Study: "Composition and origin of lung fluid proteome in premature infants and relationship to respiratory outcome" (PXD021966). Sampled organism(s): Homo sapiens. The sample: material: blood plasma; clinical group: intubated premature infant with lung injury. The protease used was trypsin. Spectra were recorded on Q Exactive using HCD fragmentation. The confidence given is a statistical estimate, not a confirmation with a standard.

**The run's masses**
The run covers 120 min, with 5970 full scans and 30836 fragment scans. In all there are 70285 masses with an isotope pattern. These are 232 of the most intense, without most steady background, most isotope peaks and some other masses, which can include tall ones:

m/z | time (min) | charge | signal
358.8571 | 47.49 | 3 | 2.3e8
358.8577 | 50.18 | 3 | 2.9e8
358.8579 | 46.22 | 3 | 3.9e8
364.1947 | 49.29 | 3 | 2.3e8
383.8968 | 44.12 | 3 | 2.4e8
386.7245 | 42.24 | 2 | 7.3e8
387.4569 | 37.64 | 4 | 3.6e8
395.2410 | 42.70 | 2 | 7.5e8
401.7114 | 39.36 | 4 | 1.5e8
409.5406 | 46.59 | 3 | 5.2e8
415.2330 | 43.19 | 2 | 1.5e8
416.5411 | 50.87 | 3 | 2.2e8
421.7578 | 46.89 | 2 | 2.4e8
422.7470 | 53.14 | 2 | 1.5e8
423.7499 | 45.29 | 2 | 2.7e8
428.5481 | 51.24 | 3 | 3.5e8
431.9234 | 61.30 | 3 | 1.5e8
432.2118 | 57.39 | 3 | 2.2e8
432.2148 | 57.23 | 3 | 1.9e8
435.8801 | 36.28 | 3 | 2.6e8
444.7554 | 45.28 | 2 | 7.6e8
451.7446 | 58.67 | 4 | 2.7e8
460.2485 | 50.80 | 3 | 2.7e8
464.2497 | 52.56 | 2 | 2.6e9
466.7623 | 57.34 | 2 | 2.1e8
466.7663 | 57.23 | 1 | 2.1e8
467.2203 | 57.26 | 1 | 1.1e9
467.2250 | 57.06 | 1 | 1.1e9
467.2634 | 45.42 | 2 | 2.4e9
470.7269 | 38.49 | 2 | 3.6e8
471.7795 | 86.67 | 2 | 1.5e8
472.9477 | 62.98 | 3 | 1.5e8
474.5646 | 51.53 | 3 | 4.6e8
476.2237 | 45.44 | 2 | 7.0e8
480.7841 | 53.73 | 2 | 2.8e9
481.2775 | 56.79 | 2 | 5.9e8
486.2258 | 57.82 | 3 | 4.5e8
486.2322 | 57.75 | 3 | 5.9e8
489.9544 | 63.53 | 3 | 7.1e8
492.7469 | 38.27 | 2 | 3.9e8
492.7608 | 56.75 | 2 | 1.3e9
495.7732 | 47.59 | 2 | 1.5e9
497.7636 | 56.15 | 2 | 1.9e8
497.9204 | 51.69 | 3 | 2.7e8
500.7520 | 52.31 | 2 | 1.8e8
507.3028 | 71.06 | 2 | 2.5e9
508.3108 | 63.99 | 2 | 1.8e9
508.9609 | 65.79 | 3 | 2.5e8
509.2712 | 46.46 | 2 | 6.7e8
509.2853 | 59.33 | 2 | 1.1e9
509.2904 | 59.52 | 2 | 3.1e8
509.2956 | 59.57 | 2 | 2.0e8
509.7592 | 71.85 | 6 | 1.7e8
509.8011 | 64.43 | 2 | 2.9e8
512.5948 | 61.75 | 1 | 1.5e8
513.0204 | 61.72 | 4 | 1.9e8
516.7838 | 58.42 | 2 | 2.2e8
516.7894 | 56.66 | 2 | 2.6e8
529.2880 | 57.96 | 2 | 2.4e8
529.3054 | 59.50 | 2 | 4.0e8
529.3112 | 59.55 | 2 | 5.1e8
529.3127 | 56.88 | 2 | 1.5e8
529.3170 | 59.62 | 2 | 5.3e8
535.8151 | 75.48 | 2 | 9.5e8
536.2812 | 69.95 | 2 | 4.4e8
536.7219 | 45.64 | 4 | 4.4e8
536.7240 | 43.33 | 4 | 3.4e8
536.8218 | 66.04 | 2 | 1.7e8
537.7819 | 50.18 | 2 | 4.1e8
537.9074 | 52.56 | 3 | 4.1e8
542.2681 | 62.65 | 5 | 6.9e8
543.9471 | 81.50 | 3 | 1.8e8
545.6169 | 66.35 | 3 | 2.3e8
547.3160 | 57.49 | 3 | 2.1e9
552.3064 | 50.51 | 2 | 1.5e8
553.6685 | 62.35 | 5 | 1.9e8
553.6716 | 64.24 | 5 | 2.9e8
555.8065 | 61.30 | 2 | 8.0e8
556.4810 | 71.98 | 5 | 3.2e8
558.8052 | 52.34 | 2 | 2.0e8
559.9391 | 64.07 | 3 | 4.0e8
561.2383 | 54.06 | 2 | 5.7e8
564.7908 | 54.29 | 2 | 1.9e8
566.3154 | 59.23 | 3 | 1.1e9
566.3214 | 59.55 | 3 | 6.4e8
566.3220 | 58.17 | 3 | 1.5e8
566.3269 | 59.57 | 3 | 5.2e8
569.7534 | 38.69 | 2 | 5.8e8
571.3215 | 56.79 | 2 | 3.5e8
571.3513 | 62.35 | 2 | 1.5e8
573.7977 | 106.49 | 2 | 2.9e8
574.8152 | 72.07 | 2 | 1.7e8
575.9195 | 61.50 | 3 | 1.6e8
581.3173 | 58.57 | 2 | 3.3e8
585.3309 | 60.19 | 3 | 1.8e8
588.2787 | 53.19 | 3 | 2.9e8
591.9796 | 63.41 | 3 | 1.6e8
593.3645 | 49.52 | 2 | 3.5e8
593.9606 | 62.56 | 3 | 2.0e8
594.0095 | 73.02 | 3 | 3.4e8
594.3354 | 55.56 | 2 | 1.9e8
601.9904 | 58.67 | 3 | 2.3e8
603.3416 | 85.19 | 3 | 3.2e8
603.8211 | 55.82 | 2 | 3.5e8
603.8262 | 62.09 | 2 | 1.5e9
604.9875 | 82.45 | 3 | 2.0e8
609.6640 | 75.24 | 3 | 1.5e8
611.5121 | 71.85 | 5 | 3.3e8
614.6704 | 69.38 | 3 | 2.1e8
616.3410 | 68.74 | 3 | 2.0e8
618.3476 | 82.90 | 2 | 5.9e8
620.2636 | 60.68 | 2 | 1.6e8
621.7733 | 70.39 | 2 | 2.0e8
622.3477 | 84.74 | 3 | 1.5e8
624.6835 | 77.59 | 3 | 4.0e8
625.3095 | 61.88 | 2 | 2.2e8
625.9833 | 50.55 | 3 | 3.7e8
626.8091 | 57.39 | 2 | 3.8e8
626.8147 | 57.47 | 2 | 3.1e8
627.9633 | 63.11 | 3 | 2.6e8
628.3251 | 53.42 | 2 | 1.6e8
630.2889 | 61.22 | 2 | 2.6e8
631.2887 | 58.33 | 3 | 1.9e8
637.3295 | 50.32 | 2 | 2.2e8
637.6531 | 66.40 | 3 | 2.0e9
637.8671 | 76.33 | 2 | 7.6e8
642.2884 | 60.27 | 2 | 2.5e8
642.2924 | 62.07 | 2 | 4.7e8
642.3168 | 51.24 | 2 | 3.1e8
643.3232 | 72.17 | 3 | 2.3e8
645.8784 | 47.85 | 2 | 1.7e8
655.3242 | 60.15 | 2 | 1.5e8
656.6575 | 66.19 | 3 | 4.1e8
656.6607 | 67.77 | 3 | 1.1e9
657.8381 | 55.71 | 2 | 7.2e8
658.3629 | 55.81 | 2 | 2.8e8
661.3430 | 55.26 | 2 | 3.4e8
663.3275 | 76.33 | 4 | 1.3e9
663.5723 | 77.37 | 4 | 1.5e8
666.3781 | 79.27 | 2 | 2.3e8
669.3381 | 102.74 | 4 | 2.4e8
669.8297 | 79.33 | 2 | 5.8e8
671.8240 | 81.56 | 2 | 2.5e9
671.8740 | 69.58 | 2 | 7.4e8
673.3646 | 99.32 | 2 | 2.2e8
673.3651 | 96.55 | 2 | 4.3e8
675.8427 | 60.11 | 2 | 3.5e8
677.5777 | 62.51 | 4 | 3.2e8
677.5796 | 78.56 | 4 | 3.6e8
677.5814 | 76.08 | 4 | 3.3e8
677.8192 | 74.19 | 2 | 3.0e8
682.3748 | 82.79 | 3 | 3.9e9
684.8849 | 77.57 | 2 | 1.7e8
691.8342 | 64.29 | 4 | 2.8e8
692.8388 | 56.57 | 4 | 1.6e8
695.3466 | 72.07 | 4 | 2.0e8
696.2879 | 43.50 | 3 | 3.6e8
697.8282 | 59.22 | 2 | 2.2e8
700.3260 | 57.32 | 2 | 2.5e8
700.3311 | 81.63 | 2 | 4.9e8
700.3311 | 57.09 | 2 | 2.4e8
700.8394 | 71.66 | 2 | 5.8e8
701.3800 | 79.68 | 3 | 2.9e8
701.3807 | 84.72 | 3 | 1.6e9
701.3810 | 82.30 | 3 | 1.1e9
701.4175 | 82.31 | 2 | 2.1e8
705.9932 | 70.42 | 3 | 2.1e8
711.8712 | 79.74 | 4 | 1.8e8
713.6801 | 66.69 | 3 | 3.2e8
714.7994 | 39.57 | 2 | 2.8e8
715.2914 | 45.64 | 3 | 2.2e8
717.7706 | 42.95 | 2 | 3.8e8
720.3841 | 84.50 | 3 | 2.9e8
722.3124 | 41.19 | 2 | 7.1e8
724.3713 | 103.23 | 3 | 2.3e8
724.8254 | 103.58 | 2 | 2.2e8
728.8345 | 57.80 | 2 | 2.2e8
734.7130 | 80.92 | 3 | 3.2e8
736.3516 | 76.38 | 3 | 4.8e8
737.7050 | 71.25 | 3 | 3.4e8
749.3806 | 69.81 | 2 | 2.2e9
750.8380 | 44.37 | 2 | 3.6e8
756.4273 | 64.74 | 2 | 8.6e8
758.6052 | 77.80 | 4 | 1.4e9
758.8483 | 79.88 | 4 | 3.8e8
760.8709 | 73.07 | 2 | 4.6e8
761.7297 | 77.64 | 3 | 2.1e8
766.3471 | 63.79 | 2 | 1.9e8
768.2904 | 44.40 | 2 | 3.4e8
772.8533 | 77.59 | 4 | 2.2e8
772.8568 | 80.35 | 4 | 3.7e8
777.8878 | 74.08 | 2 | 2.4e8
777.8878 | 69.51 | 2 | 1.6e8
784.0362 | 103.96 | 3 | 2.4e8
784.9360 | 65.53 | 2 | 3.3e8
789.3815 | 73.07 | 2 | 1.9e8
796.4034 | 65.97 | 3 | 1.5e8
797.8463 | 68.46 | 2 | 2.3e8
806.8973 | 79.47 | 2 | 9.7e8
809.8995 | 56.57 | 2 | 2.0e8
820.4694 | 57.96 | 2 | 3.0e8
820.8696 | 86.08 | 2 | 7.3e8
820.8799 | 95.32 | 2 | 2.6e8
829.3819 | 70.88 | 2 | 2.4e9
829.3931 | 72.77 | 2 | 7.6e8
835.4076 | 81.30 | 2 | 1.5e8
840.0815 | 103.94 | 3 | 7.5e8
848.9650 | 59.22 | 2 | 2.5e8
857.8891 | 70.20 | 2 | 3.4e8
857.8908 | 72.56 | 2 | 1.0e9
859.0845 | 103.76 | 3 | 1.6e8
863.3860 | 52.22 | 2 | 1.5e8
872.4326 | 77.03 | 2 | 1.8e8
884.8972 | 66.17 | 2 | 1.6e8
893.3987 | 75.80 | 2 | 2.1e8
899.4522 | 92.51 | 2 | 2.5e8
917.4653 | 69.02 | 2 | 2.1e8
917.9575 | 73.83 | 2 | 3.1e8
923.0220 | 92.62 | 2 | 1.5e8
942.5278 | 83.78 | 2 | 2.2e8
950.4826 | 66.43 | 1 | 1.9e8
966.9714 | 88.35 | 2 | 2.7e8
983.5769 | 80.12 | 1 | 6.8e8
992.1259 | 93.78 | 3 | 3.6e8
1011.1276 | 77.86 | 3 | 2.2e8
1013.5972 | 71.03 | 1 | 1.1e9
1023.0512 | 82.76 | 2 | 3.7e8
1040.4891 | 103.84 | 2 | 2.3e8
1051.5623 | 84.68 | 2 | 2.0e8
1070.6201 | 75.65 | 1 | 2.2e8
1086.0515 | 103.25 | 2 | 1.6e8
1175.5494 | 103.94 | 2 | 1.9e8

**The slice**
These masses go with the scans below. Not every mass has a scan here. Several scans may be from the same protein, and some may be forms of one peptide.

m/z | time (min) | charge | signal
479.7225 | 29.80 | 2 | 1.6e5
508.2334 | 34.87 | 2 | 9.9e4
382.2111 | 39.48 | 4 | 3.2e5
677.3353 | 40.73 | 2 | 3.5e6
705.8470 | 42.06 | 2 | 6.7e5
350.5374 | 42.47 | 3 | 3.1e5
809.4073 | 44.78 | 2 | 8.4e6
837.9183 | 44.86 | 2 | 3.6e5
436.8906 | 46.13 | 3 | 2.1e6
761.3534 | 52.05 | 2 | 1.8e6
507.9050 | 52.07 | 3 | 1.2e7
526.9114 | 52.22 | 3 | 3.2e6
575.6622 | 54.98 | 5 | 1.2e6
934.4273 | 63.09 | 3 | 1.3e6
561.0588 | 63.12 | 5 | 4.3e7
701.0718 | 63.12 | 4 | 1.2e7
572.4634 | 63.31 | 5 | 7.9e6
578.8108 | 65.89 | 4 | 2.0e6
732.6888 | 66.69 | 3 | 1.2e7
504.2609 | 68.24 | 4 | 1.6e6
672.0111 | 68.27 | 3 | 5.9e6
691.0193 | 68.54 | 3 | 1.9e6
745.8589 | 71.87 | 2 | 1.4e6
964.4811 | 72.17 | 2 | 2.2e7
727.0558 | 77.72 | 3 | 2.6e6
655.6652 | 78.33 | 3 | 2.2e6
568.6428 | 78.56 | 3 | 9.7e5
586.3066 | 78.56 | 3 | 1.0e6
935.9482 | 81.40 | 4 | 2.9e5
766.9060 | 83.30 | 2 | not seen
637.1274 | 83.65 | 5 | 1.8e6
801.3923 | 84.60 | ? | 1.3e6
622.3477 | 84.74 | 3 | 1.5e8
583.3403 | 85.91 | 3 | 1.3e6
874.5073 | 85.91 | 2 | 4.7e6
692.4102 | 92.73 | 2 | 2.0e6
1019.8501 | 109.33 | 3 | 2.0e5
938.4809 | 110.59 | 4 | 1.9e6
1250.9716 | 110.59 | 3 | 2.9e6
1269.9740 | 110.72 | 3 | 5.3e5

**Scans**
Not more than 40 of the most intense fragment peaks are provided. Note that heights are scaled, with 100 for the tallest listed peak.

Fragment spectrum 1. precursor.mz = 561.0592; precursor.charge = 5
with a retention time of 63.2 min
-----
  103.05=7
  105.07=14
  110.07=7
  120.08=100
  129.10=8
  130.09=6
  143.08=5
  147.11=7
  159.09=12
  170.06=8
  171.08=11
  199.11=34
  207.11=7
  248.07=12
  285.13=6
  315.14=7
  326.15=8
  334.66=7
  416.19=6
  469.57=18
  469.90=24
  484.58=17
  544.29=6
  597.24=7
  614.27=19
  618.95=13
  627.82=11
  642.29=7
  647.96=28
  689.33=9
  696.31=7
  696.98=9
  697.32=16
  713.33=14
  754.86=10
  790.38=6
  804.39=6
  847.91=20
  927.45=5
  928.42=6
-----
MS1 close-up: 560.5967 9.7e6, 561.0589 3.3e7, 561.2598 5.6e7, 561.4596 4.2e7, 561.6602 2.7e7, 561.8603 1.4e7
Peak identities: 110.07 H immonium | 120.08 F immonium | 129.10 y1-H2O | 130.09 y1-NH3 | 147.11 y1 | 159.09 W immonium | 248.07 internal SC[Carbamidomethyl] | 315.14 b2 | 597.24 b5-NH3 | 614.27 b5 | 618.95 y15+++ | 647.96 y16+++ | 689.33 y11++ | 696.31 b6-NH3 | 696.98 y17+++ | 697.32 y17+++ isotope | 713.33 b6 | 754.86 y12++ | 790.38 y6 | 804.39 y13++ | 847.91 y14++ | 927.45 y7
Proposed sequence: WQQGNVFSC[Carbamidomethyl]SVMHEALHNHYTQK [confident]
Protein: Immunoglobulin gamma-1 heavy chain (P0DOX5) (or a close relative)

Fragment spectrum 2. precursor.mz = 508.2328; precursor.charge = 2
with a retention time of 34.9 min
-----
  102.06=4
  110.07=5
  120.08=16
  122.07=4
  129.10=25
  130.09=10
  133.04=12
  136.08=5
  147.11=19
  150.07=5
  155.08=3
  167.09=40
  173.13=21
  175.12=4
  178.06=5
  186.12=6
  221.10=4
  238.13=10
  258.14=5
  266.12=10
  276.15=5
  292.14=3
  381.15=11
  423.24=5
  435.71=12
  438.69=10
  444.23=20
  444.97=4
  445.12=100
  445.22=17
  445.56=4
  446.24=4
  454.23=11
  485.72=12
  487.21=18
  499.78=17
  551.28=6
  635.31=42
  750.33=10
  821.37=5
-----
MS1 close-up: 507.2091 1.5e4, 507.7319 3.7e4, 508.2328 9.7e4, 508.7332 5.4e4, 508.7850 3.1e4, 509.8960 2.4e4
Peak identities: 110.07 H immonium | 120.08 F immonium | 167.09 a1 | 175.12 y1 | 238.13 a2 | 266.12 b2 | 381.15 b3 | 423.24 y3 | 635.31 y5 | 750.33 y6 | 821.37 y7
Proposed sequence: [Carbamidomethyl]-HADPDFTR [tentative] / H[Carbamidomethyl]ADPDFTR [doubtful]
Same sequence; the site is what is uncertain.
Protein: Inter-alpha-trypsin inhibitor heavy chain H2 (ITIH2, P19823)

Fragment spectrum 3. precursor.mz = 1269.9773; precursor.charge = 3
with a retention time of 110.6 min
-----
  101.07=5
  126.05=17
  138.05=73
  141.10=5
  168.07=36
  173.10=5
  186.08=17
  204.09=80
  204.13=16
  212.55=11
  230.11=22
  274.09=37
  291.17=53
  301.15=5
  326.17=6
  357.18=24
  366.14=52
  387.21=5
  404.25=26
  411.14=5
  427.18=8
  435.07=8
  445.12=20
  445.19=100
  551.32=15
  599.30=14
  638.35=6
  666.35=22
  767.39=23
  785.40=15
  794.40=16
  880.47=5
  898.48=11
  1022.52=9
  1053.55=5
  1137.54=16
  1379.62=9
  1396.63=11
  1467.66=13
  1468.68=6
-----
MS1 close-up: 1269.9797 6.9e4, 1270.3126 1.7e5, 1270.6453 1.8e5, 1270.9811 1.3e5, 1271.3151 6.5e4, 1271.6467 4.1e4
Peak identities: none
Proposed sequence: not identified

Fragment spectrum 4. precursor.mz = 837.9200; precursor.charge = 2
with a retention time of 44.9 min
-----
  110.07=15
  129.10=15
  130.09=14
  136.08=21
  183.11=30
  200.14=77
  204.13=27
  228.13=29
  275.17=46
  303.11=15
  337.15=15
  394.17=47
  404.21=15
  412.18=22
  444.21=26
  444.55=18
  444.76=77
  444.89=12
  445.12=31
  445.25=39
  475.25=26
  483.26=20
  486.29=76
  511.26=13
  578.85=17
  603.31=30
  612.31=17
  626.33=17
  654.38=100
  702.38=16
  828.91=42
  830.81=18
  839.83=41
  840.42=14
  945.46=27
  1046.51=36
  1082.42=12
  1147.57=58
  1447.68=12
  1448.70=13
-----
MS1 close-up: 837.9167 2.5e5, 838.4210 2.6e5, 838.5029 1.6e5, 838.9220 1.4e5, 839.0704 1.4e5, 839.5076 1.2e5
Peak identities: none
Proposed sequence: no peptide assigned

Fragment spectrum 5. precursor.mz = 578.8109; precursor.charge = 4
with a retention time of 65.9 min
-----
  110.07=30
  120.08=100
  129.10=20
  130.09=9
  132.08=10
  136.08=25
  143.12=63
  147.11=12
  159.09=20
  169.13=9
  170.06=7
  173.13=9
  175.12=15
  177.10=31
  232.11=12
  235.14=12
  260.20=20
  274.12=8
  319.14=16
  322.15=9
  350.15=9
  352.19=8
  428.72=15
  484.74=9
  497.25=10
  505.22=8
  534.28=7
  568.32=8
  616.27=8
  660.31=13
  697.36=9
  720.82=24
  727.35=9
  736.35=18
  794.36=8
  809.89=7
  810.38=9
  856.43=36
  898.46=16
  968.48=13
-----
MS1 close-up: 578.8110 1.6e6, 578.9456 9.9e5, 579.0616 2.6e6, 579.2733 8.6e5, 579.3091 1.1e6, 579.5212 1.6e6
Peak identities: 110.07 H immonium | 120.08 F immonium | 136.08 Y immonium | 143.12 a1 | 175.12 y1 | 428.72 y7++ | 497.25 y8++ | 660.31 y5 | 727.35 y12-H2O++ | 736.35 y12++ | 809.89 y13++ | 810.38 y13++ isotope | 856.43 y7 | 898.46 b15-NH3++
Proposed sequence: [Carbamidomethyl]-LKKPVAFSDYIHPVC[Carbamidomethyl]LPDR [doubtful] / LKK[Carbamidomethyl]PVAFSDYIHPVC[Carbamidomethyl]LPDR [doubtful] / LK[Carbamidomethyl]KPVAFSDYIHPVC[Carbamidomethyl]LPDR [doubtful]
Same sequence; the site is what is uncertain.
Protein: Prothrombin (F2, P00734), if the peptide is right

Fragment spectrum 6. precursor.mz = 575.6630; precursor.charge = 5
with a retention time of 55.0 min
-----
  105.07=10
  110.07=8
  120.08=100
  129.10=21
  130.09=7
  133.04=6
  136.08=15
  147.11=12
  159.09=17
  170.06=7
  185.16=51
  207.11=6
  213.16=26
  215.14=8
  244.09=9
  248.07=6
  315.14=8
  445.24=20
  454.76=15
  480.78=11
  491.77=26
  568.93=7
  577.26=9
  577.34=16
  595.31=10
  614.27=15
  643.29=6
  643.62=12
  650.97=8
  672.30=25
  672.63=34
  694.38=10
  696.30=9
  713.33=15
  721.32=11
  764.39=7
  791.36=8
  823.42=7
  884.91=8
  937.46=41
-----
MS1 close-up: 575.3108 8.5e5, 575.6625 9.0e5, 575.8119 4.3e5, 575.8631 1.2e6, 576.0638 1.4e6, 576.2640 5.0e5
Peak identities: 110.07 H immonium | 120.08 F immonium | 129.10 y1-H2O | 130.09 y1-NH3 | 133.04 C(cam) immonium | 136.08 Y immonium | 147.11 y1 | 159.09 W immonium | 315.14 b2 | 614.27 b5 | 643.29 y15+++ | 643.62 y15+++ isotope | 672.30 y16+++ | 672.63 y16+++ isotope | 696.30 b6-NH3 | 713.33 b6 | 721.32 y17+++ | 791.36 y12++
Proposed sequence: WQQGNVFSC[Carbamidomethyl]SVM[Oxidation]HEALH[Carbamidomethyl]NHYTQK [doubtful] / WQQGNVFSC[Carbamidomethyl]SVM[Oxidation]HEALHNH[Carbamidomethyl]YTQK [doubtful] / WQQGNVFSC[Carbamidomethyl]SVM[Oxidation]H[Carbamidomethyl]EALHNHYTQK [doubtful]
Same sequence; the site is what is uncertain.
Protein: Immunoglobulin gamma-1 heavy chain (P0DOX5) (or a close relative), if the peptide is right

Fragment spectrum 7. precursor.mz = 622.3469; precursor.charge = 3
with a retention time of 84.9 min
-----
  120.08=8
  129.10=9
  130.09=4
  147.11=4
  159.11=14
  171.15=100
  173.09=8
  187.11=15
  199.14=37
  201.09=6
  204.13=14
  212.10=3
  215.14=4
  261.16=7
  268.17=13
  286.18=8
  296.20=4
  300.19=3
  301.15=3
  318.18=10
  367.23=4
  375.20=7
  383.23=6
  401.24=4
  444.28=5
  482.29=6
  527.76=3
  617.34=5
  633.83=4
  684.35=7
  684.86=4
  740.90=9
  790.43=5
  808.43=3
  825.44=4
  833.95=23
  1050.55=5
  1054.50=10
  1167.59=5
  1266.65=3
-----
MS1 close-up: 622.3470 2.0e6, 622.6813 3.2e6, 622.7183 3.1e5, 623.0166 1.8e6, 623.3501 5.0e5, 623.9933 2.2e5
Peak identities: 129.10 y1-H2O | 130.09 y1-NH3 | 147.11 y1 | 171.15 a2 | 187.11 y2-NH3 | 199.14 b2 | 204.13 y2 | 215.14 internal LT | 268.17 b3-H2O | 286.18 b3 | 300.19 internal SVL | 301.15 y3-NH3 | 318.18 y3 | 367.23 b4-H2O | 401.24 internal SVLT | 527.76 y8++ | 617.34 y5 | 633.83 y10++ | 684.35 y11++ | 740.90 y12++ | 790.43 y13++ | 825.44 y14-NH3++ | 833.95 y14++ | 1054.50 y8 | 1167.59 y9 | 1266.65 y10
Proposed sequence: VVSVLTVLH[Carbamidomethyl]QDWLNGK [tentative] / VVSVLTVLHQD[Carbamidomethyl]WLNGK [doubtful]
Same sequence; the site is what is uncertain.
Protein: Immunoglobulin gamma-1 heavy chain (P0DOX5) (or a close relative), if the peptide is right

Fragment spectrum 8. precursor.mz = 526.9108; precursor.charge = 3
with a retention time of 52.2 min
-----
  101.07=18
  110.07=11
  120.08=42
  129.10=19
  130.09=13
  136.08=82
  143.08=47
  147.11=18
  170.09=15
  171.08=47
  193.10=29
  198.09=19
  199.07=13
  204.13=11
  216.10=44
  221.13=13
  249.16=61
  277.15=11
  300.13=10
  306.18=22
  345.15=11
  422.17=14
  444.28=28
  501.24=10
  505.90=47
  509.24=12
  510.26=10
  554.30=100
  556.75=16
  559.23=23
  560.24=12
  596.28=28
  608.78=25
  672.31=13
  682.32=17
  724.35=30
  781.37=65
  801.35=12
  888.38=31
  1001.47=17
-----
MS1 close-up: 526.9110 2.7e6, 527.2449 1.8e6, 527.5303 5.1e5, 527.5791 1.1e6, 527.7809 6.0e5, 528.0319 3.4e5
Peak identities: 101.07 Q immonium | 110.07 H immonium | 120.08 F immonium | 129.10 y1-H2O | 130.09 y1-NH3 | 147.11 y1 | 198.09 b2-H2O | 216.10 b2 | 345.15 b3-H2O | 422.17 y3 | 501.24 y8++ | 556.75 y9-NH3++ | 559.23 y4 | 560.24 b5-H2O | 608.78 y10++ | 672.31 y5 | 682.32 y11++ | 801.35 y6 | 888.38 y7 | 1001.47 y8
Proposed sequence: [Carbamidomethyl]-GTFSQLSELHC[Carbamidomethyl]DK [leaning]
Protein: Hemoglobin subunit delta (HBD, P02042) (or a close relative), if the peptide is right

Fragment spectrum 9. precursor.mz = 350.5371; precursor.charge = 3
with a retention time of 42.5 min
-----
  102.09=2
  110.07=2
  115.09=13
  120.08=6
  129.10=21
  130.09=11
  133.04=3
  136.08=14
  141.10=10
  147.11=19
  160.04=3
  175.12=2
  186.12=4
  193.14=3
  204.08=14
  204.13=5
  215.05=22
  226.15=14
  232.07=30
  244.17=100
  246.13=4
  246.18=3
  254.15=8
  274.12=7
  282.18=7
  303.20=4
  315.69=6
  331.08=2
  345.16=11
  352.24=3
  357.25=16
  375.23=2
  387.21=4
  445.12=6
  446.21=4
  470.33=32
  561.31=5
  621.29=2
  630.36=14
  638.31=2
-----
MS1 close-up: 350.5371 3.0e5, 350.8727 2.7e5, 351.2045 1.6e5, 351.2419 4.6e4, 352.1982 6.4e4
Peak identities: 129.10 y1-H2O | 130.09 y1-NH3 | 136.08 Y immonium | 141.10 b2-H2O++ | 147.11 y1 | 186.12 b1 | 246.18 y2 | 282.18 b2-NH3 | 621.29 y5-NH3 | 638.31 y5
Proposed sequence: [Carbamidomethyl]-KLINDYVK [leaning] / K[Carbamidomethyl]LINDYVK [doubtful]
Same sequence; the site is what is uncertain.
Protein: Alpha-1-antichymotrypsin (SERPINA3, P01011)

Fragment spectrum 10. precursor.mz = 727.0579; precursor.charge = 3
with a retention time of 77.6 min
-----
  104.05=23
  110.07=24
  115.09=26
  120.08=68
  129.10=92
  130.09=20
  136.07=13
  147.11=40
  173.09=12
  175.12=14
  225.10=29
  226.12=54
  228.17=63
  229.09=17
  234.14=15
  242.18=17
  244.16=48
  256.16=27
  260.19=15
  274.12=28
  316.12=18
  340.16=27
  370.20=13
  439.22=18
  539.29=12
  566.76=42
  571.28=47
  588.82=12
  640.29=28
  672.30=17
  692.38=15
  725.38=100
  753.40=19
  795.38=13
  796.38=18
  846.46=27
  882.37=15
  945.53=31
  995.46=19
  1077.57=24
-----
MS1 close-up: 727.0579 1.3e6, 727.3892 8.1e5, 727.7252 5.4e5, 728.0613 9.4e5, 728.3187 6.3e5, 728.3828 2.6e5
Peak identities: 120.08 F immonium | 129.10 a1 | 130.09 y1-NH3 | 147.11 y1 | 226.12 internal PQ | 228.17 a2 | 244.16 y2 | 256.16 b2 | 316.12 internal NNS | 340.16 internal PQN | 370.20 b3 | 439.22 internal PQNV | 571.28 b5 | 692.38 y12++ | 796.38 b7 | 846.46 y7 | 945.53 y8
Proposed sequence: [Carbamidomethyl]-VVNNSPQPQNVVFDVQIPK [tentative]
Protein: Inter-alpha-trypsin inhibitor heavy chain H2 (ITIH2, P19823), if the peptide is right

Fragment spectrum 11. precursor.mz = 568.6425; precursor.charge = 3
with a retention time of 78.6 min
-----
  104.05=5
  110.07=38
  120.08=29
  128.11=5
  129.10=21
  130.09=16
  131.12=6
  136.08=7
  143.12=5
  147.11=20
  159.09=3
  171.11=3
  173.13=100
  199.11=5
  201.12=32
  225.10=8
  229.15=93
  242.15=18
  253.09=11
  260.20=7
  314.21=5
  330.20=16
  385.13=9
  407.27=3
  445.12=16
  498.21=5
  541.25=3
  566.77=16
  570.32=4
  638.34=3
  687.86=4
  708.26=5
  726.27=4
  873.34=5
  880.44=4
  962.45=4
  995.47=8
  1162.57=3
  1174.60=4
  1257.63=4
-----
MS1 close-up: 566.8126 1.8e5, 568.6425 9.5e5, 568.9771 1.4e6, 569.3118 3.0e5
Peak identities: 104.05 M immonium | 110.07 H immonium | 171.11 internal TP-CO | 173.13 a2 | 199.11 internal TP | 201.12 b2 | 225.10 internal DH-CO | 229.15 y2 | 242.15 internal LQ | 253.09 internal DH | 314.21 b3 | 330.20 y3 | 687.86 b12++ | 1162.57 b10 | 1257.63 b11-H2O
Proposed sequence: SILQMSLDHHIVTPL [fairly confident]
Protein: Inter-alpha-trypsin inhibitor heavy chain H2 (ITIH2, P19823)

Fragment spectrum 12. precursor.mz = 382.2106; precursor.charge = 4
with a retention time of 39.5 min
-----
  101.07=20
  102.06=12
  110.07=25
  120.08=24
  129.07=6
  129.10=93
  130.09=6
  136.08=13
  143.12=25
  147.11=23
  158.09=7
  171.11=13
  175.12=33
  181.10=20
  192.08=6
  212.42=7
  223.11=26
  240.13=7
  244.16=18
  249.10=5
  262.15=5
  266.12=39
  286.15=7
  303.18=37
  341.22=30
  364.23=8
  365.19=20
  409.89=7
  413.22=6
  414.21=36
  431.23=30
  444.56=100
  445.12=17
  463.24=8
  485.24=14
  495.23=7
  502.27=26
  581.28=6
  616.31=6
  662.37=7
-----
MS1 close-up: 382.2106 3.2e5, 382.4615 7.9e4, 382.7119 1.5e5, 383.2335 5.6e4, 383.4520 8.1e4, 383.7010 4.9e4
Peak identities: 101.07 a1 | 110.07 H immonium | 120.08 F immonium | 129.07 b1 | 143.12 internal VA-CO | 158.09 y1-NH3 | 171.11 internal VA | 175.12 y1 | 266.12 b2 | 286.15 y2-NH3 | 303.18 y2 | 365.19 b3 | 413.22 y3-H2O | 414.21 y3-NH3 | 431.23 y3 | 463.24 b8++ | 485.24 y4-NH3 | 502.27 y4 | 581.28 b5-H2O
Proposed sequence: [Carbamidomethyl]-AHVSFKPTVAQQR [leaning] / AH[Carbamidomethyl]VSFKPTVAQQR [doubtful]
Same sequence; the site is what is uncertain.
Protein: Inter-alpha-trypsin inhibitor heavy chain H2 (ITIH2, P19823)

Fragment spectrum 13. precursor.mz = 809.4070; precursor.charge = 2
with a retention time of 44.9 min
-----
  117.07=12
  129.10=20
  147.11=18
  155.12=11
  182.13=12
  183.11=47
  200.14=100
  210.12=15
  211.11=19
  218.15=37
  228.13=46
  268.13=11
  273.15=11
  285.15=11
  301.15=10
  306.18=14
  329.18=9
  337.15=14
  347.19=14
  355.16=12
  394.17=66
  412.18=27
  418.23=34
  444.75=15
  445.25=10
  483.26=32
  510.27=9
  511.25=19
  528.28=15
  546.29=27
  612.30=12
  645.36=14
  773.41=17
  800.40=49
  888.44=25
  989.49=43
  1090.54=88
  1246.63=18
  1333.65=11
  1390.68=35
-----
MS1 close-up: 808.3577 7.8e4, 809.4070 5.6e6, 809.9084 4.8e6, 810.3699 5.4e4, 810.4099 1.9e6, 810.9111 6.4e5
Peak identities: 129.10 y1-H2O | 147.11 y1 | 200.14 a2 | 210.12 b2-H2O | 211.11 b2-NH3 | 218.15 y2 | 228.13 b2 | 268.13 b3-NH3 | 285.15 b3 | 301.15 internal VGSG | 329.18 y3-H2O | 347.19 y3 | 355.16 b4-NH3 | 412.18 b5-NH3 | 418.23 y4 | 510.27 b6-H2O | 511.25 b6-NH3 | 528.28 b6 | 546.29 y5 | 612.30 b7-NH3 | 645.36 y6 | 773.41 y7 | 800.40 p-H2O++ | 888.44 y8 | 989.49 y9 | 1090.54 y10 | 1246.63 y12 | 1333.65 y13 | 1390.68 y14
Proposed sequence: QVGSGVTTDQVQAEAK [confident]
Protein: Immunoglobulin heavy constant mu (IGHM, P01871) (or a close relative)

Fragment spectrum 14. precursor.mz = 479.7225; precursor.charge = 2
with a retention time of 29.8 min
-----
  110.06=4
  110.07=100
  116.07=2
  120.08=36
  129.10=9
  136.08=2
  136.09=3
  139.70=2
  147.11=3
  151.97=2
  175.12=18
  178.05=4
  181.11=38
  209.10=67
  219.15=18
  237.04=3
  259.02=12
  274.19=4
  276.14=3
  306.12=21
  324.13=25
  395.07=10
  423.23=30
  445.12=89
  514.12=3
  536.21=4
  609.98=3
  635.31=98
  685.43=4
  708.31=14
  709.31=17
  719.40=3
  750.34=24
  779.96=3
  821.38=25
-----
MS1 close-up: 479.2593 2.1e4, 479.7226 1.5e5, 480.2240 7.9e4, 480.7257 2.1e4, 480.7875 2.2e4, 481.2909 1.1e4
Peak identities: 110.07 H immonium | 120.08 F immonium | 175.12 y1 | 181.11 a2 | 209.10 b2 | 306.12 b3-H2O | 324.13 b3 | 423.23 y3 | 536.21 b5 | 635.31 y5 | 750.34 y6 | 821.38 y7
Proposed sequence: HADPDFTR [confident]
Protein: Inter-alpha-trypsin inhibitor heavy chain H2 (ITIH2, P19823)

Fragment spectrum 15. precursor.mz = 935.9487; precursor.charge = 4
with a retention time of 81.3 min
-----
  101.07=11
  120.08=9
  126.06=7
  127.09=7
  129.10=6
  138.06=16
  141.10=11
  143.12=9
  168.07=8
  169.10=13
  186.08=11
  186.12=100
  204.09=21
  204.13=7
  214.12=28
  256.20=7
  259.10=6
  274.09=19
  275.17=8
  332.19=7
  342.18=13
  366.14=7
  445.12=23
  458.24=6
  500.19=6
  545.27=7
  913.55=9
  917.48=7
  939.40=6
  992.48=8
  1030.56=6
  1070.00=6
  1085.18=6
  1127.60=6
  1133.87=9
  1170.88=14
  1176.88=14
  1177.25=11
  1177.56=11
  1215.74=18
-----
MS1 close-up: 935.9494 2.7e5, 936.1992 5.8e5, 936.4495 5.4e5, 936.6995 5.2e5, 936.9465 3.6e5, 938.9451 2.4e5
Peak identities: 101.07 Q immonium | 120.08 F immonium | 129.10 y1-H2O | 186.12 a2 | 204.13 y2 | 214.12 b2 | 275.17 y3 | 342.18 b3 | 992.48 y27+++ | 1133.87 y30+++
Proposed sequence: NVQFNYPHTSVTDVTQNNFH[Carbamidomethyl]NYFGGSEIVVAGK [doubtful] / NVQFNYPH[Carbamidomethyl]TSVTDVTQNNFHNYFGGSEIVVAGK [doubtful] / NVQFNYPHTSVTDVTQNNFHNYFGGSE[Carbamidomethyl]IVVAGK [doubtful]
Same sequence; the site is what is uncertain.
Protein: Inter-alpha-trypsin inhibitor heavy chain H2 (ITIH2, P19823), if the peptide is right

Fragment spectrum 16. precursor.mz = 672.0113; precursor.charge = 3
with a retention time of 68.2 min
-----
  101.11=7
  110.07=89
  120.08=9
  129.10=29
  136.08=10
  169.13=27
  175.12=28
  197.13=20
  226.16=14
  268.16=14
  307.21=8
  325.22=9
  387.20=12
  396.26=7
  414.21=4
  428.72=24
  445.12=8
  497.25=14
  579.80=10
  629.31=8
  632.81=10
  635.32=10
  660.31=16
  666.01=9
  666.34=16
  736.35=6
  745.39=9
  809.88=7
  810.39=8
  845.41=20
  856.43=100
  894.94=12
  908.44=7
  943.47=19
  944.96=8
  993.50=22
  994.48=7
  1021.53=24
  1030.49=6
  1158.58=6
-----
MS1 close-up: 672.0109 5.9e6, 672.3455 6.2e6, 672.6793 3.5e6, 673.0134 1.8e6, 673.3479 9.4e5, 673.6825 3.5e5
Peak identities: 101.11 a1 | 110.07 H immonium | 120.08 F immonium | 136.08 Y immonium | 169.13 internal PV-CO | 175.12 y1 | 197.13 internal PV | 226.16 b2 | 268.16 internal PVA | 307.21 b3-H2O | 325.22 b3 | 387.20 y3 | 396.26 b4 | 414.21 internal YIH | 428.72 y7++ | 497.25 y8++ | 579.80 b10++ | 629.31 y16+++ | 635.32 y10++ | 660.31 y5 | 666.01 p-H2O+++ | 666.34 p-NH3+++ | 736.35 y12++ | 745.39 b7 | 809.88 y13++ | 810.39 y13++ isotope | 845.41 y14++ | 856.43 y7 | 894.94 y15++ | 908.44 b8 | 943.47 y16++ | 993.50 y8 | 1021.53 b9 | 1158.58 b10
Proposed sequence: KPVAFSDYIHPVC[Carbamidomethyl]LPDR [confident]
Protein: Prothrombin (F2, P00734)

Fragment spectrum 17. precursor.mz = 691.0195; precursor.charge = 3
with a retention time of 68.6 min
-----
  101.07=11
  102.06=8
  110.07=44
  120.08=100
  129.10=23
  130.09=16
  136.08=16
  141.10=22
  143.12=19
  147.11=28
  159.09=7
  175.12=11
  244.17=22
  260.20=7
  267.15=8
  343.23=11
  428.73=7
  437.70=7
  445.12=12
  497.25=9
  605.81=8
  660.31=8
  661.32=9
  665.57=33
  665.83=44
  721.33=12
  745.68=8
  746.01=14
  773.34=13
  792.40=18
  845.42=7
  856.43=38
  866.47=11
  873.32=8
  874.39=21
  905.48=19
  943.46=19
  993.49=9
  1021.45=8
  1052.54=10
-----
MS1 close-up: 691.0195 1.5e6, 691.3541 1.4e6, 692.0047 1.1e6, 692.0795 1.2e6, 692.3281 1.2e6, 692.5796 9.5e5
Peak identities: 110.07 H immonium | 120.08 F immonium | 136.08 Y immonium | 175.12 y1 | 428.73 y7++ | 497.25 y8++ | 660.31 y5 | 845.42 y14++ | 856.43 y7 | 943.46 y16++ | 993.49 y8
Proposed sequence: [Carbamidomethyl]-KPVAFSDYIHPVC[Carbamidomethyl]LPDR [doubtful] / K[Carbamidomethyl]PVAFSDYIHPVC[Carbamidomethyl]LPDR [doubtful]
Same sequence; the site is what is uncertain.
Protein: Prothrombin (F2, P00734), if the peptide is right

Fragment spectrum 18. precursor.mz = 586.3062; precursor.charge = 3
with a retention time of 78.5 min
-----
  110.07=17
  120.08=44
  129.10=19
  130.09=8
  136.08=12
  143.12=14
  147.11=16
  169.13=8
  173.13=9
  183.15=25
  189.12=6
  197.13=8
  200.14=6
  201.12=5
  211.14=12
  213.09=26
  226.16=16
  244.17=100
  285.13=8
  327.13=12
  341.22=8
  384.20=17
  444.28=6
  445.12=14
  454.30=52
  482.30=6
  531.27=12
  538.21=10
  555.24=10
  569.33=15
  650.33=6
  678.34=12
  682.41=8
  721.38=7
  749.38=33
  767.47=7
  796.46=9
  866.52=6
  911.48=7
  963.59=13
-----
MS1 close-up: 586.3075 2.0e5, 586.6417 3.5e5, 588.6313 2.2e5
Peak identities: 110.07 H immonium | 120.08 F immonium | 129.10 y1-H2O | 130.09 y1-NH3 | 147.11 y1 | 183.15 internal PI-CO | 211.14 internal PI | 213.09 internal PD | 226.16 y2-H2O | 244.17 y2 | 285.13 internal HF | 327.13 internal PDN | 384.20 b3 | 454.30 y4 | 531.27 b4 | 555.24 internal PDNLD | 569.33 y5 | 678.34 b5 | 682.41 y6 | 721.38 a6 | 749.38 b6 | 796.46 y7 | 911.48 y8
Proposed sequence: FVHFFAPDNLDPIPK [confident]
Protein: Inter-alpha-trypsin inhibitor heavy chain H2 (ITIH2, P19823)

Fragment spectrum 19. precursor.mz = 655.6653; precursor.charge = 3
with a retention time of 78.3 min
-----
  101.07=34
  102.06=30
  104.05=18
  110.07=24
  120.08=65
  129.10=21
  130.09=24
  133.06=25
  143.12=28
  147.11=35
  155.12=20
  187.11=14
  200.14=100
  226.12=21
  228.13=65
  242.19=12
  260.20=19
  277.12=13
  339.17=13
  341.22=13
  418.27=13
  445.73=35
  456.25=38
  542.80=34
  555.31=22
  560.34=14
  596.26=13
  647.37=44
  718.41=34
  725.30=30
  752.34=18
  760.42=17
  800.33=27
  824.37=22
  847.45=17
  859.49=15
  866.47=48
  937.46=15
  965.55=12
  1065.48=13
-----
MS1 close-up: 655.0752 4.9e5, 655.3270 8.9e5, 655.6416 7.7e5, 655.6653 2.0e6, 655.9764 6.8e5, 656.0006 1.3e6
Peak identities: 101.07 a1 | 102.06 E immonium | 120.08 F immonium | 129.10 y1-H2O | 130.09 y1-NH3 | 147.11 y1 | 200.14 a2 | 228.13 b2 | 277.12 internal FE | 341.22 b3 | 418.27 y4 | 456.25 b4 | 555.31 b5 | 560.34 y6 | 647.37 y7 | 718.41 y8 | 847.45 y9
Proposed sequence: [Carbamidomethyl]-AVLDVFEEGTEASAATAVK [leaning]
Protein: Alpha-1-antichymotrypsin (SERPINA3, P01011), if the peptide is right

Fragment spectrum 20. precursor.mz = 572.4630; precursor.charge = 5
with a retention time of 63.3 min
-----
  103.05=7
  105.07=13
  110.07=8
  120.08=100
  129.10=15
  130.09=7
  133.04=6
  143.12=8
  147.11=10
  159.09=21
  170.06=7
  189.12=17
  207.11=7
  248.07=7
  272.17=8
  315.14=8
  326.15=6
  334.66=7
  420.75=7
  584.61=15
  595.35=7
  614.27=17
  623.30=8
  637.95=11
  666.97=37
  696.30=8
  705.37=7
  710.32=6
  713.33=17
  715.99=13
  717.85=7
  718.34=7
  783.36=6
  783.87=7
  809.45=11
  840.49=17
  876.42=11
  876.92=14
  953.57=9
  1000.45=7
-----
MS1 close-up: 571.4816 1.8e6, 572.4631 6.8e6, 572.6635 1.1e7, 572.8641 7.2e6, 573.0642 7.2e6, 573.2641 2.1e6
Peak identities: 110.07 H immonium | 120.08 F immonium | 129.10 y1-H2O | 130.09 y1-NH3 | 133.04 C(cam) immonium | 147.11 y1 | 159.09 W immonium | 248.07 internal SC[Carbamidomethyl] | 315.14 b2 | 584.61 y14+++ | 614.27 b5 | 637.95 y15+++ | 666.97 y16+++ | 713.33 b6 | 715.99 y17+++ | 717.85 y11++ | 783.36 y12++ | 783.87 y12++ isotope | 876.42 y14++ | 876.92 y14++ isotope
Proposed sequence: WQQGNVFSC[Carbamidomethyl]SVMHEALH[Carbamidomethyl]NHYTQK [doubtful] / WQQGNVFSC[Carbamidomethyl]SVMHEALHNH[Carbamidomethyl]YTQK [doubtful] / WQQGNVFSC[Carbamidomethyl]SVMH[Carbamidomethyl]EALHNHYTQK [doubtful]
Same sequence; the site is what is uncertain.
Protein: Immunoglobulin gamma-1 heavy chain (P0DOX5) (or a close relative), if the peptide is right

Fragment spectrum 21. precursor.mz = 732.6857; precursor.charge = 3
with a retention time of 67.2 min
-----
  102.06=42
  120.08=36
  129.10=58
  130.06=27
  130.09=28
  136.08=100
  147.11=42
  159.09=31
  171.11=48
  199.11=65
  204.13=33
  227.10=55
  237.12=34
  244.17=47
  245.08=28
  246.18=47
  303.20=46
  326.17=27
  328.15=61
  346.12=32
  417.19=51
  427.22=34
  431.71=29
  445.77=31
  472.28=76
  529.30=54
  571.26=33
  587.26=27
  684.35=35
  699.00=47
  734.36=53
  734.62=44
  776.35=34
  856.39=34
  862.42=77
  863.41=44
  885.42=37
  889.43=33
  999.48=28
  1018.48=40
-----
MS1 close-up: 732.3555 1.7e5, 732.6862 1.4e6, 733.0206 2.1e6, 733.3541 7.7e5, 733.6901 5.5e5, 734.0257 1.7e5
Peak identities: 102.06 E immonium | 129.10 y1-H2O | 130.09 y1-NH3 | 147.11 y1 | 171.11 a2 | 199.11 b2 | 246.18 y2 | 326.17 internal PEV | 328.15 b3 | 427.22 b4 | 472.28 y4 | 699.00 y18+++ | 885.42 y15++ | 999.48 y17++
Proposed sequence: TPEVTC[Carbamidomethyl]VVVDVSH[Carbamidomethyl]EDPEVK [doubtful] / TPEVTC[Carbamidomethyl]VVVDVSHEDPE[Carbamidomethyl]VK [doubtful] / TPEVTC[Carbamidomethyl]VVVDVSHE[Carbamidomethyl]DPEVK [doubtful] / TPEVTC[Carbamidomethyl]VVVDVSHED[Carbamidomethyl]PEVK [doubtful]
Same sequence; the site is what is uncertain.
Protein: Immunoglobulin gamma-1 heavy chain (P0DOX5) (or a close relative), if the peptide is right

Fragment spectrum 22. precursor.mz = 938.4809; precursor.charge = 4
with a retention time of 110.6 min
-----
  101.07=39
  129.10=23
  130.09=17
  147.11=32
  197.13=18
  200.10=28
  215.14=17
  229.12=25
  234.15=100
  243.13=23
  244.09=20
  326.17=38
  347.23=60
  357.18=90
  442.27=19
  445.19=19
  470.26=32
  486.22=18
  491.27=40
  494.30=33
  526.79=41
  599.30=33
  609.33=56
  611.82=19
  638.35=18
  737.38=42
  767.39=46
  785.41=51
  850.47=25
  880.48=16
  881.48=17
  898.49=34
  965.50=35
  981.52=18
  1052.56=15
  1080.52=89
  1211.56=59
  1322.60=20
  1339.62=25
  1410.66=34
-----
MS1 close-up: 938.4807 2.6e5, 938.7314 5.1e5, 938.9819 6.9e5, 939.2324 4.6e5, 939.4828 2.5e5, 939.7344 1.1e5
Peak identities: 101.07 Q immonium | 129.10 y1-H2O | 130.09 y1-NH3 | 147.11 y1 | 197.13 internal IT-H2O | 200.10 internal AQ | 215.14 internal IT | 229.12 b2 | 234.15 y2 | 243.13 internal IE | 244.09 internal DQ | 347.23 y3 | 357.18 b3 | 442.27 a4 | 470.26 b4 | 486.22 internal DQIE | 494.30 y4 | 599.30 b5 | 609.33 y5 | 737.38 y6 | 767.39 b7-H2O | 785.41 b7 | 850.47 y7 | 880.48 b8-H2O | 881.48 b8-H2O isotope | 898.49 b8 | 965.50 y8 | 981.52 b9-H2O | 1052.56 b10-H2O | 1080.52 y9 | 1211.56 y10 | 1322.60 y11-NH3 | 1339.62 y11 | 1410.66 y12
Proposed sequence: LDQIESVITATSANTQLVLETLAQMDDLQDFLSK [confident]
Protein: Inter-alpha-trypsin inhibitor heavy chain H2 (ITIH2, P19823)

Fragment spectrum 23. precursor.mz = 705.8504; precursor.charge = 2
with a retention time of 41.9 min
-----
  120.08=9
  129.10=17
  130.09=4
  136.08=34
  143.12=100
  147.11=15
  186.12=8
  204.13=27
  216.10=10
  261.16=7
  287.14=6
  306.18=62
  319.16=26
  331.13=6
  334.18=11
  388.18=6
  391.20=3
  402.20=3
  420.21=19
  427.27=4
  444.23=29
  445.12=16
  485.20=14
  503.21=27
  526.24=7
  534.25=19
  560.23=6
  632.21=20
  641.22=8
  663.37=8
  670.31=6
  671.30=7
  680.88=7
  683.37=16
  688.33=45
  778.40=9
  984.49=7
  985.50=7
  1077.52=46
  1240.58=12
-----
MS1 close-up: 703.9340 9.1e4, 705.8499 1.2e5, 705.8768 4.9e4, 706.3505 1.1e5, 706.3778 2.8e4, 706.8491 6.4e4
Peak identities: 129.10 y1-H2O | 130.09 y1-NH3 | 136.08 Y immonium | 143.12 a1 | 147.11 y1 | 216.10 internal SQ | 306.18 a2 | 334.18 b2 | 391.20 b3 | 663.37 y6 | 778.40 y7 | 1077.52 y10 | 1240.58 y11
Proposed sequence: [Carbamidomethyl]-IYGNQDTSSQLK [leaning]
Protein: Inter-alpha-trypsin inhibitor heavy chain H2 (ITIH2, P19823), if the peptide is right

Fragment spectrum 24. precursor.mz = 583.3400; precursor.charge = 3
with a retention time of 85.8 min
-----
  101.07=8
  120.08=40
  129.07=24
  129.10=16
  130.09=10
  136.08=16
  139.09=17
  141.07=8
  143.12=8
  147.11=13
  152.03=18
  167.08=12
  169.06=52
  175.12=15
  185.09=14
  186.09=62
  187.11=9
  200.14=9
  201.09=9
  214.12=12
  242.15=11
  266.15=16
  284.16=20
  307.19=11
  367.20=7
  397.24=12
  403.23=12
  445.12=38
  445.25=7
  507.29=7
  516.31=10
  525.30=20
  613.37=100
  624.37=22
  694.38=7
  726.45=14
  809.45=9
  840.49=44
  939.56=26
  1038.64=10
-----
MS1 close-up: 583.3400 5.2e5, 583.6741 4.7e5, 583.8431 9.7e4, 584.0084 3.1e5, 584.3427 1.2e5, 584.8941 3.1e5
Peak identities: 101.07 Q immonium | 167.08 internal PS-H2O | 169.06 b2-NH3 | 175.12 y1 | 185.09 internal PS | 186.09 b2 | 187.11 internal SV | 214.12 internal VN | 242.15 internal LQ | 266.15 internal PSV-H2O | 284.16 internal PSV | 307.19 y5++ | 397.24 internal PSVL | 403.23 y3 | 516.31 y4 | 525.30 internal PSVLQ | 613.37 y5 | 624.37 internal PSVLQV | 726.45 y6 | 809.45 b8 | 840.49 y7 | 939.56 y8 | 1038.64 y9
Proposed sequence: GQPSVLQVVNLPIVER [confident]
Protein: Prothrombin (F2, P00734)

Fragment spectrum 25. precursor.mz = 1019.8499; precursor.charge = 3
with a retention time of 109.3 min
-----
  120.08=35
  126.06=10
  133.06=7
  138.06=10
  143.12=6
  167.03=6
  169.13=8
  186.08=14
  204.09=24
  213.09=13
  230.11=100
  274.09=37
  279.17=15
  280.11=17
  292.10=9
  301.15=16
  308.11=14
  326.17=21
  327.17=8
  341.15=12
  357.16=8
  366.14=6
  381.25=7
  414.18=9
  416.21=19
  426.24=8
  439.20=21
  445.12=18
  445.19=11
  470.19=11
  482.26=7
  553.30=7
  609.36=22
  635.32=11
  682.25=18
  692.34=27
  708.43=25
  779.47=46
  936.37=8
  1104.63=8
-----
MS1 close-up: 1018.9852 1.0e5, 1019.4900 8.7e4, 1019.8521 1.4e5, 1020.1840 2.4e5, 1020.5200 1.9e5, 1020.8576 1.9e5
Peak identities: 120.08 F immonium | 143.12 a1 | 279.17 y2 | 326.17 internal PLD | 341.15 internal PDQ | 357.16 internal PVC[Carbamidomethyl] | 381.25 b3 | 414.18 internal GPVC[Carbamidomethyl] | 439.20 y3 | 470.19 internal PDQE | 482.26 internal PLDVG | 553.30 internal PLDVGA | 609.36 b5 | 635.32 y5 | 692.34 y6 | 708.43 b6 | 779.47 b7 | 1104.63 b10
Proposed sequence: [Carbamidomethyl]-LPIIDVAPLDVGAPDQEFGFDVGPVC[Carbamidomethyl]FL [doubtful]
Protein: Collagen alpha-1(I) chain (COL1A1, P02452), if the peptide is right

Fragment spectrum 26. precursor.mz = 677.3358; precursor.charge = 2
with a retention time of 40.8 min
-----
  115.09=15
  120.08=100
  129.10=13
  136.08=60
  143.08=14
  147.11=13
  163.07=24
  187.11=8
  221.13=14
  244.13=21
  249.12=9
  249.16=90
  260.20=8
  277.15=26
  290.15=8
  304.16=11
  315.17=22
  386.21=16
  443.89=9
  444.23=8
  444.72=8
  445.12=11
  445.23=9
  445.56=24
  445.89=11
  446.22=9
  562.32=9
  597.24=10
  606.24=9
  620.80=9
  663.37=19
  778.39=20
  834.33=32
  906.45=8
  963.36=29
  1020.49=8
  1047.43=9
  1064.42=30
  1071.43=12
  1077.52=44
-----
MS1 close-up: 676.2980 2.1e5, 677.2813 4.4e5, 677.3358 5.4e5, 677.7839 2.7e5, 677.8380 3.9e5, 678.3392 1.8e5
Peak identities: 129.10 y1-H2O | 136.08 Y immonium | 147.11 y1 | 249.16 a2 | 260.20 y2 | 277.15 b2 | 444.72 y8-H2O++ | 445.23 y8-H2O++ isotope | 562.32 y5 | 620.80 y11++ | 663.37 y6 | 778.39 y7 | 906.45 y8 | 1020.49 y9 | 1077.52 y10
Proposed sequence: IYGNQDTSSQLK [confident]
Protein: Inter-alpha-trypsin inhibitor heavy chain H2 (ITIH2, P19823)

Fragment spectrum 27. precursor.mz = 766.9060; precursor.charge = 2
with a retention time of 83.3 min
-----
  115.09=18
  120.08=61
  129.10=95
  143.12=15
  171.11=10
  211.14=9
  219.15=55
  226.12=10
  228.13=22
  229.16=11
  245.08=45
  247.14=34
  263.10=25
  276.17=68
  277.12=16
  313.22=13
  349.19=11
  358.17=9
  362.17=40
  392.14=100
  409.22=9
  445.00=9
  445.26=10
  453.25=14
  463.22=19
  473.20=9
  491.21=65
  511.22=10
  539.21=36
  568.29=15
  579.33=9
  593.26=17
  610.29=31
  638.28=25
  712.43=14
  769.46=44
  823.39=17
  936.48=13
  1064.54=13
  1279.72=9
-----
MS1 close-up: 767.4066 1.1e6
Peak identities: 120.08 F immonium | 143.12 a2 | 171.11 b2 | 228.13 b3 | 409.22 y3 | 579.33 y5 | 823.39 y7 | 936.48 y8 | 1064.54 y9
Proposed sequence: GLGLQQLDEGLFSR [fairly confident]
Protein: Vasorin (VASN, Q6EMK4)

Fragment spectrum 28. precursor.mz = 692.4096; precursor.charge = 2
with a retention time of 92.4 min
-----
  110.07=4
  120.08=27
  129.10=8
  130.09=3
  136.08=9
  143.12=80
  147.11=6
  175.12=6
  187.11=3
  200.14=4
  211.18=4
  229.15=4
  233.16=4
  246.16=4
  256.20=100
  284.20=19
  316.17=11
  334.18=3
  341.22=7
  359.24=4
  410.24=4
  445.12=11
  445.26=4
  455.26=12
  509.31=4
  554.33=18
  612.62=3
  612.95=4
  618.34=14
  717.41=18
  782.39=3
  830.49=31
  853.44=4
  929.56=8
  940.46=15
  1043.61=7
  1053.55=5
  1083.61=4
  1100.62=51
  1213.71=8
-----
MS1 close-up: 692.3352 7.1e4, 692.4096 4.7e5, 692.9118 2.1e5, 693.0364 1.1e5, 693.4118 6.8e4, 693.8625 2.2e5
Peak identities: 143.12 a1 | 175.12 y1 | 246.16 y2 | 256.20 a2 | 284.20 b2 | 341.22 b3 | 359.24 y3 | 455.26 b4 | 554.33 b5 | 618.34 y5 | 717.41 y6 | 830.49 y7 | 929.56 y8 | 1043.61 y9 | 1100.62 y10 | 1213.71 y11
Proposed sequence: [Carbamidomethyl]-LLGNVLVC[Carbamidomethyl]VLAR [fairly confident]
Protein: Hemoglobin subunit delta (HBD, P02042) (or a close relative)

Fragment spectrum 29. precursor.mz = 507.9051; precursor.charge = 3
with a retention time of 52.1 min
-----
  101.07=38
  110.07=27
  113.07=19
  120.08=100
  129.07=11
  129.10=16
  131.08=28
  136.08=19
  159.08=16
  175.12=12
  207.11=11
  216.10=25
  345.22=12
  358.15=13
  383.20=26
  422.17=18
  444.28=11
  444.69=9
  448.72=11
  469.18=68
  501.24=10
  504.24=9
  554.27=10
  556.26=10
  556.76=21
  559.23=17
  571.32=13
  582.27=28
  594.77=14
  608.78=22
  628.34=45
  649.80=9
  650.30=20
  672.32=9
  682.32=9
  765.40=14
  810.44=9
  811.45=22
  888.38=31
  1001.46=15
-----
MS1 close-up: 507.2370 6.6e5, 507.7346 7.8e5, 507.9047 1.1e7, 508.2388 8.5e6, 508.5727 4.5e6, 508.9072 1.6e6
Peak identities: 101.07 Q immonium | 110.07 H immonium | 120.08 F immonium | 129.10 y1-H2O | 131.08 a2 | 159.08 b2 | 216.10 internal SQ | 422.17 y3 | 444.69 y7++ | 501.24 y8++ | 556.26 y9-H2O++ | 556.76 y9-NH3++ | 559.23 y4 | 608.78 y10++ | 672.32 y5 | 682.32 y11++ | 888.38 y7 | 1001.46 y8
Proposed sequence: GTFSQLSELHC[Carbamidomethyl]DK [confident]
Protein: Hemoglobin subunit delta (HBD, P02042) (or a close relative)

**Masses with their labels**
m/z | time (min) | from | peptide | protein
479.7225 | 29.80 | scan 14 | HADPDFTR | ITIH2
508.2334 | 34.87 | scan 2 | [Carbamidomethyl]-HADPDFTR (site uncertain) | ITIH2
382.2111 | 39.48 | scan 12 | [Carbamidomethyl]-AHVSFKPTVAQQR (site uncertain) | ITIH2
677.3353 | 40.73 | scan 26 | IYGNQDTSSQLK | ITIH2
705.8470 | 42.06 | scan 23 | [Carbamidomethyl]-IYGNQDTSSQLK (uncertain) | ITIH2, if the peptide is right
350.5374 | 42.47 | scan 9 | [Carbamidomethyl]-KLINDYVK (site uncertain) | SERPINA3
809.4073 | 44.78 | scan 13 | QVGSGVTTDQVQAEAK | IGHM (or a close relative)
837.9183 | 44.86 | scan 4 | unknown | -
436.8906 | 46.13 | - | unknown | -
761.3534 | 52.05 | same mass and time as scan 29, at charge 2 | GTFSQLSELHC[Carbamidomethyl]DK | HBD (or a close relative)
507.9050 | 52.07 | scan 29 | GTFSQLSELHC[Carbamidomethyl]DK | HBD (or a close relative)
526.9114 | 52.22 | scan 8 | [Carbamidomethyl]-GTFSQLSELHC[Carbamidomethyl]DK (uncertain) | HBD (or a close relative), if the peptide is right
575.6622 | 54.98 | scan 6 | WQQGNVFSC[Carbamidomethyl]SVM[Oxidation]HEALH[Carbamidomethyl]NHYTQK (only a guess) | Immunoglobulin gamma-1 heavy chain (P0DOX5) (or a close relative), if the peptide is right
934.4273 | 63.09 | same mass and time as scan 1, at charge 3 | WQQGNVFSC[Carbamidomethyl]SVMHEALHNHYTQK | Immunoglobulin gamma-1 heavy chain (P0DOX5) (or a close relative)
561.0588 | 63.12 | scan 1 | WQQGNVFSC[Carbamidomethyl]SVMHEALHNHYTQK | Immunoglobulin gamma-1 heavy chain (P0DOX5) (or a close relative)
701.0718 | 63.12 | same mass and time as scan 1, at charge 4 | WQQGNVFSC[Carbamidomethyl]SVMHEALHNHYTQK | Immunoglobulin gamma-1 heavy chain (P0DOX5) (or a close relative)
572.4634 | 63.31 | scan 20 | WQQGNVFSC[Carbamidomethyl]SVMHEALH[Carbamidomethyl]NHYTQK (only a guess) | Immunoglobulin gamma-1 heavy chain (P0DOX5) (or a close relative), if the peptide is right
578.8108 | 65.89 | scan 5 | [Carbamidomethyl]-LKKPVAFSDYIHPVC[Carbamidomethyl]LPDR (only a guess) | F2, if the peptide is right
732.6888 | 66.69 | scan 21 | TPEVTC[Carbamidomethyl]VVVDVSH[Carbamidomethyl]EDPEVK (only a guess) | Immunoglobulin gamma-1 heavy chain (P0DOX5) (or a close relative), if the peptide is right
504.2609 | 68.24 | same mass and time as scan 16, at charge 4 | KPVAFSDYIHPVC[Carbamidomethyl]LPDR | F2
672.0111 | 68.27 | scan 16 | KPVAFSDYIHPVC[Carbamidomethyl]LPDR | F2
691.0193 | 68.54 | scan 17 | [Carbamidomethyl]-KPVAFSDYIHPVC[Carbamidomethyl]LPDR (only a guess) | F2, if the peptide is right
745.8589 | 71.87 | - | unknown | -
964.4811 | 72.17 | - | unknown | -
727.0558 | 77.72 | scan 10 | [Carbamidomethyl]-VVNNSPQPQNVVFDVQIPK (only a guess) | ITIH2, if the peptide is right
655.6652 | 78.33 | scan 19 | [Carbamidomethyl]-AVLDVFEEGTEASAATAVK (uncertain) | SERPINA3, if the peptide is right
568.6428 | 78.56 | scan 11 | SILQMSLDHHIVTPL | ITIH2
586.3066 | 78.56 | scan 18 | FVHFFAPDNLDPIPK | ITIH2
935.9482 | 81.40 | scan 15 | NVQFNYPHTSVTDVTQNNFH[Carbamidomethyl]NYFGGSEIVVAGK (only a guess) | ITIH2, if the peptide is right
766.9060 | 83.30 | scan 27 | GLGLQQLDEGLFSR | VASN
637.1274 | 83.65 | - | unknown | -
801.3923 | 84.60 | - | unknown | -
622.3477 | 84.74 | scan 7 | VVSVLTVLH[Carbamidomethyl]QDWLNGK (uncertain) | Immunoglobulin gamma-1 heavy chain (P0DOX5) (or a close relative), if the peptide is right
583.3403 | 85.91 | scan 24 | GQPSVLQVVNLPIVER | F2
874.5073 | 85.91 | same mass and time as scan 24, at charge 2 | GQPSVLQVVNLPIVER | F2
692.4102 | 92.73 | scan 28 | [Carbamidomethyl]-LLGNVLVC[Carbamidomethyl]VLAR | HBD (or a close relative)
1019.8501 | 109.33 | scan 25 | [Carbamidomethyl]-LPIIDVAPLDVGAPDQEFGFDVGPVC[Carbamidomethyl]FL (only a guess) | COL1A1, if the peptide is right
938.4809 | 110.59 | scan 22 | LDQIESVITATSANTQLVLETLAQMDDLQDFLSK | ITIH2
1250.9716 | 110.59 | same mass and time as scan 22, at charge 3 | LDQIESVITATSANTQLVLETLAQMDDLQDFLSK | ITIH2
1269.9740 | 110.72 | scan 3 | unknown | -

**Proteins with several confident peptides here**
- Scans 2, 11, 12, 14, 18, 22 and 26: 6 peptides of Inter-alpha-trypsin inhibitor heavy chain H2 (ITIH2, P19823). These scans cover residues 247-259, 295-309, 476-487, 538-571, 574-581 and 611-625 of its 946 residues. Scans 10, 15 and 23 may belong here too.
- Scans 16 and 24: 2 peptides of Prothrombin (F2, P00734). These scans cover residues 470-486 and 518-533 of its 622 residues. Scans 5 and 17 may belong here too.
- Scans 28 and 29: 2 peptides of Hemoglobin subunit delta (HBD, P02042). These scans cover residues 84-96 and 106-117 of its 147 residues. Scan 8 may belong here too.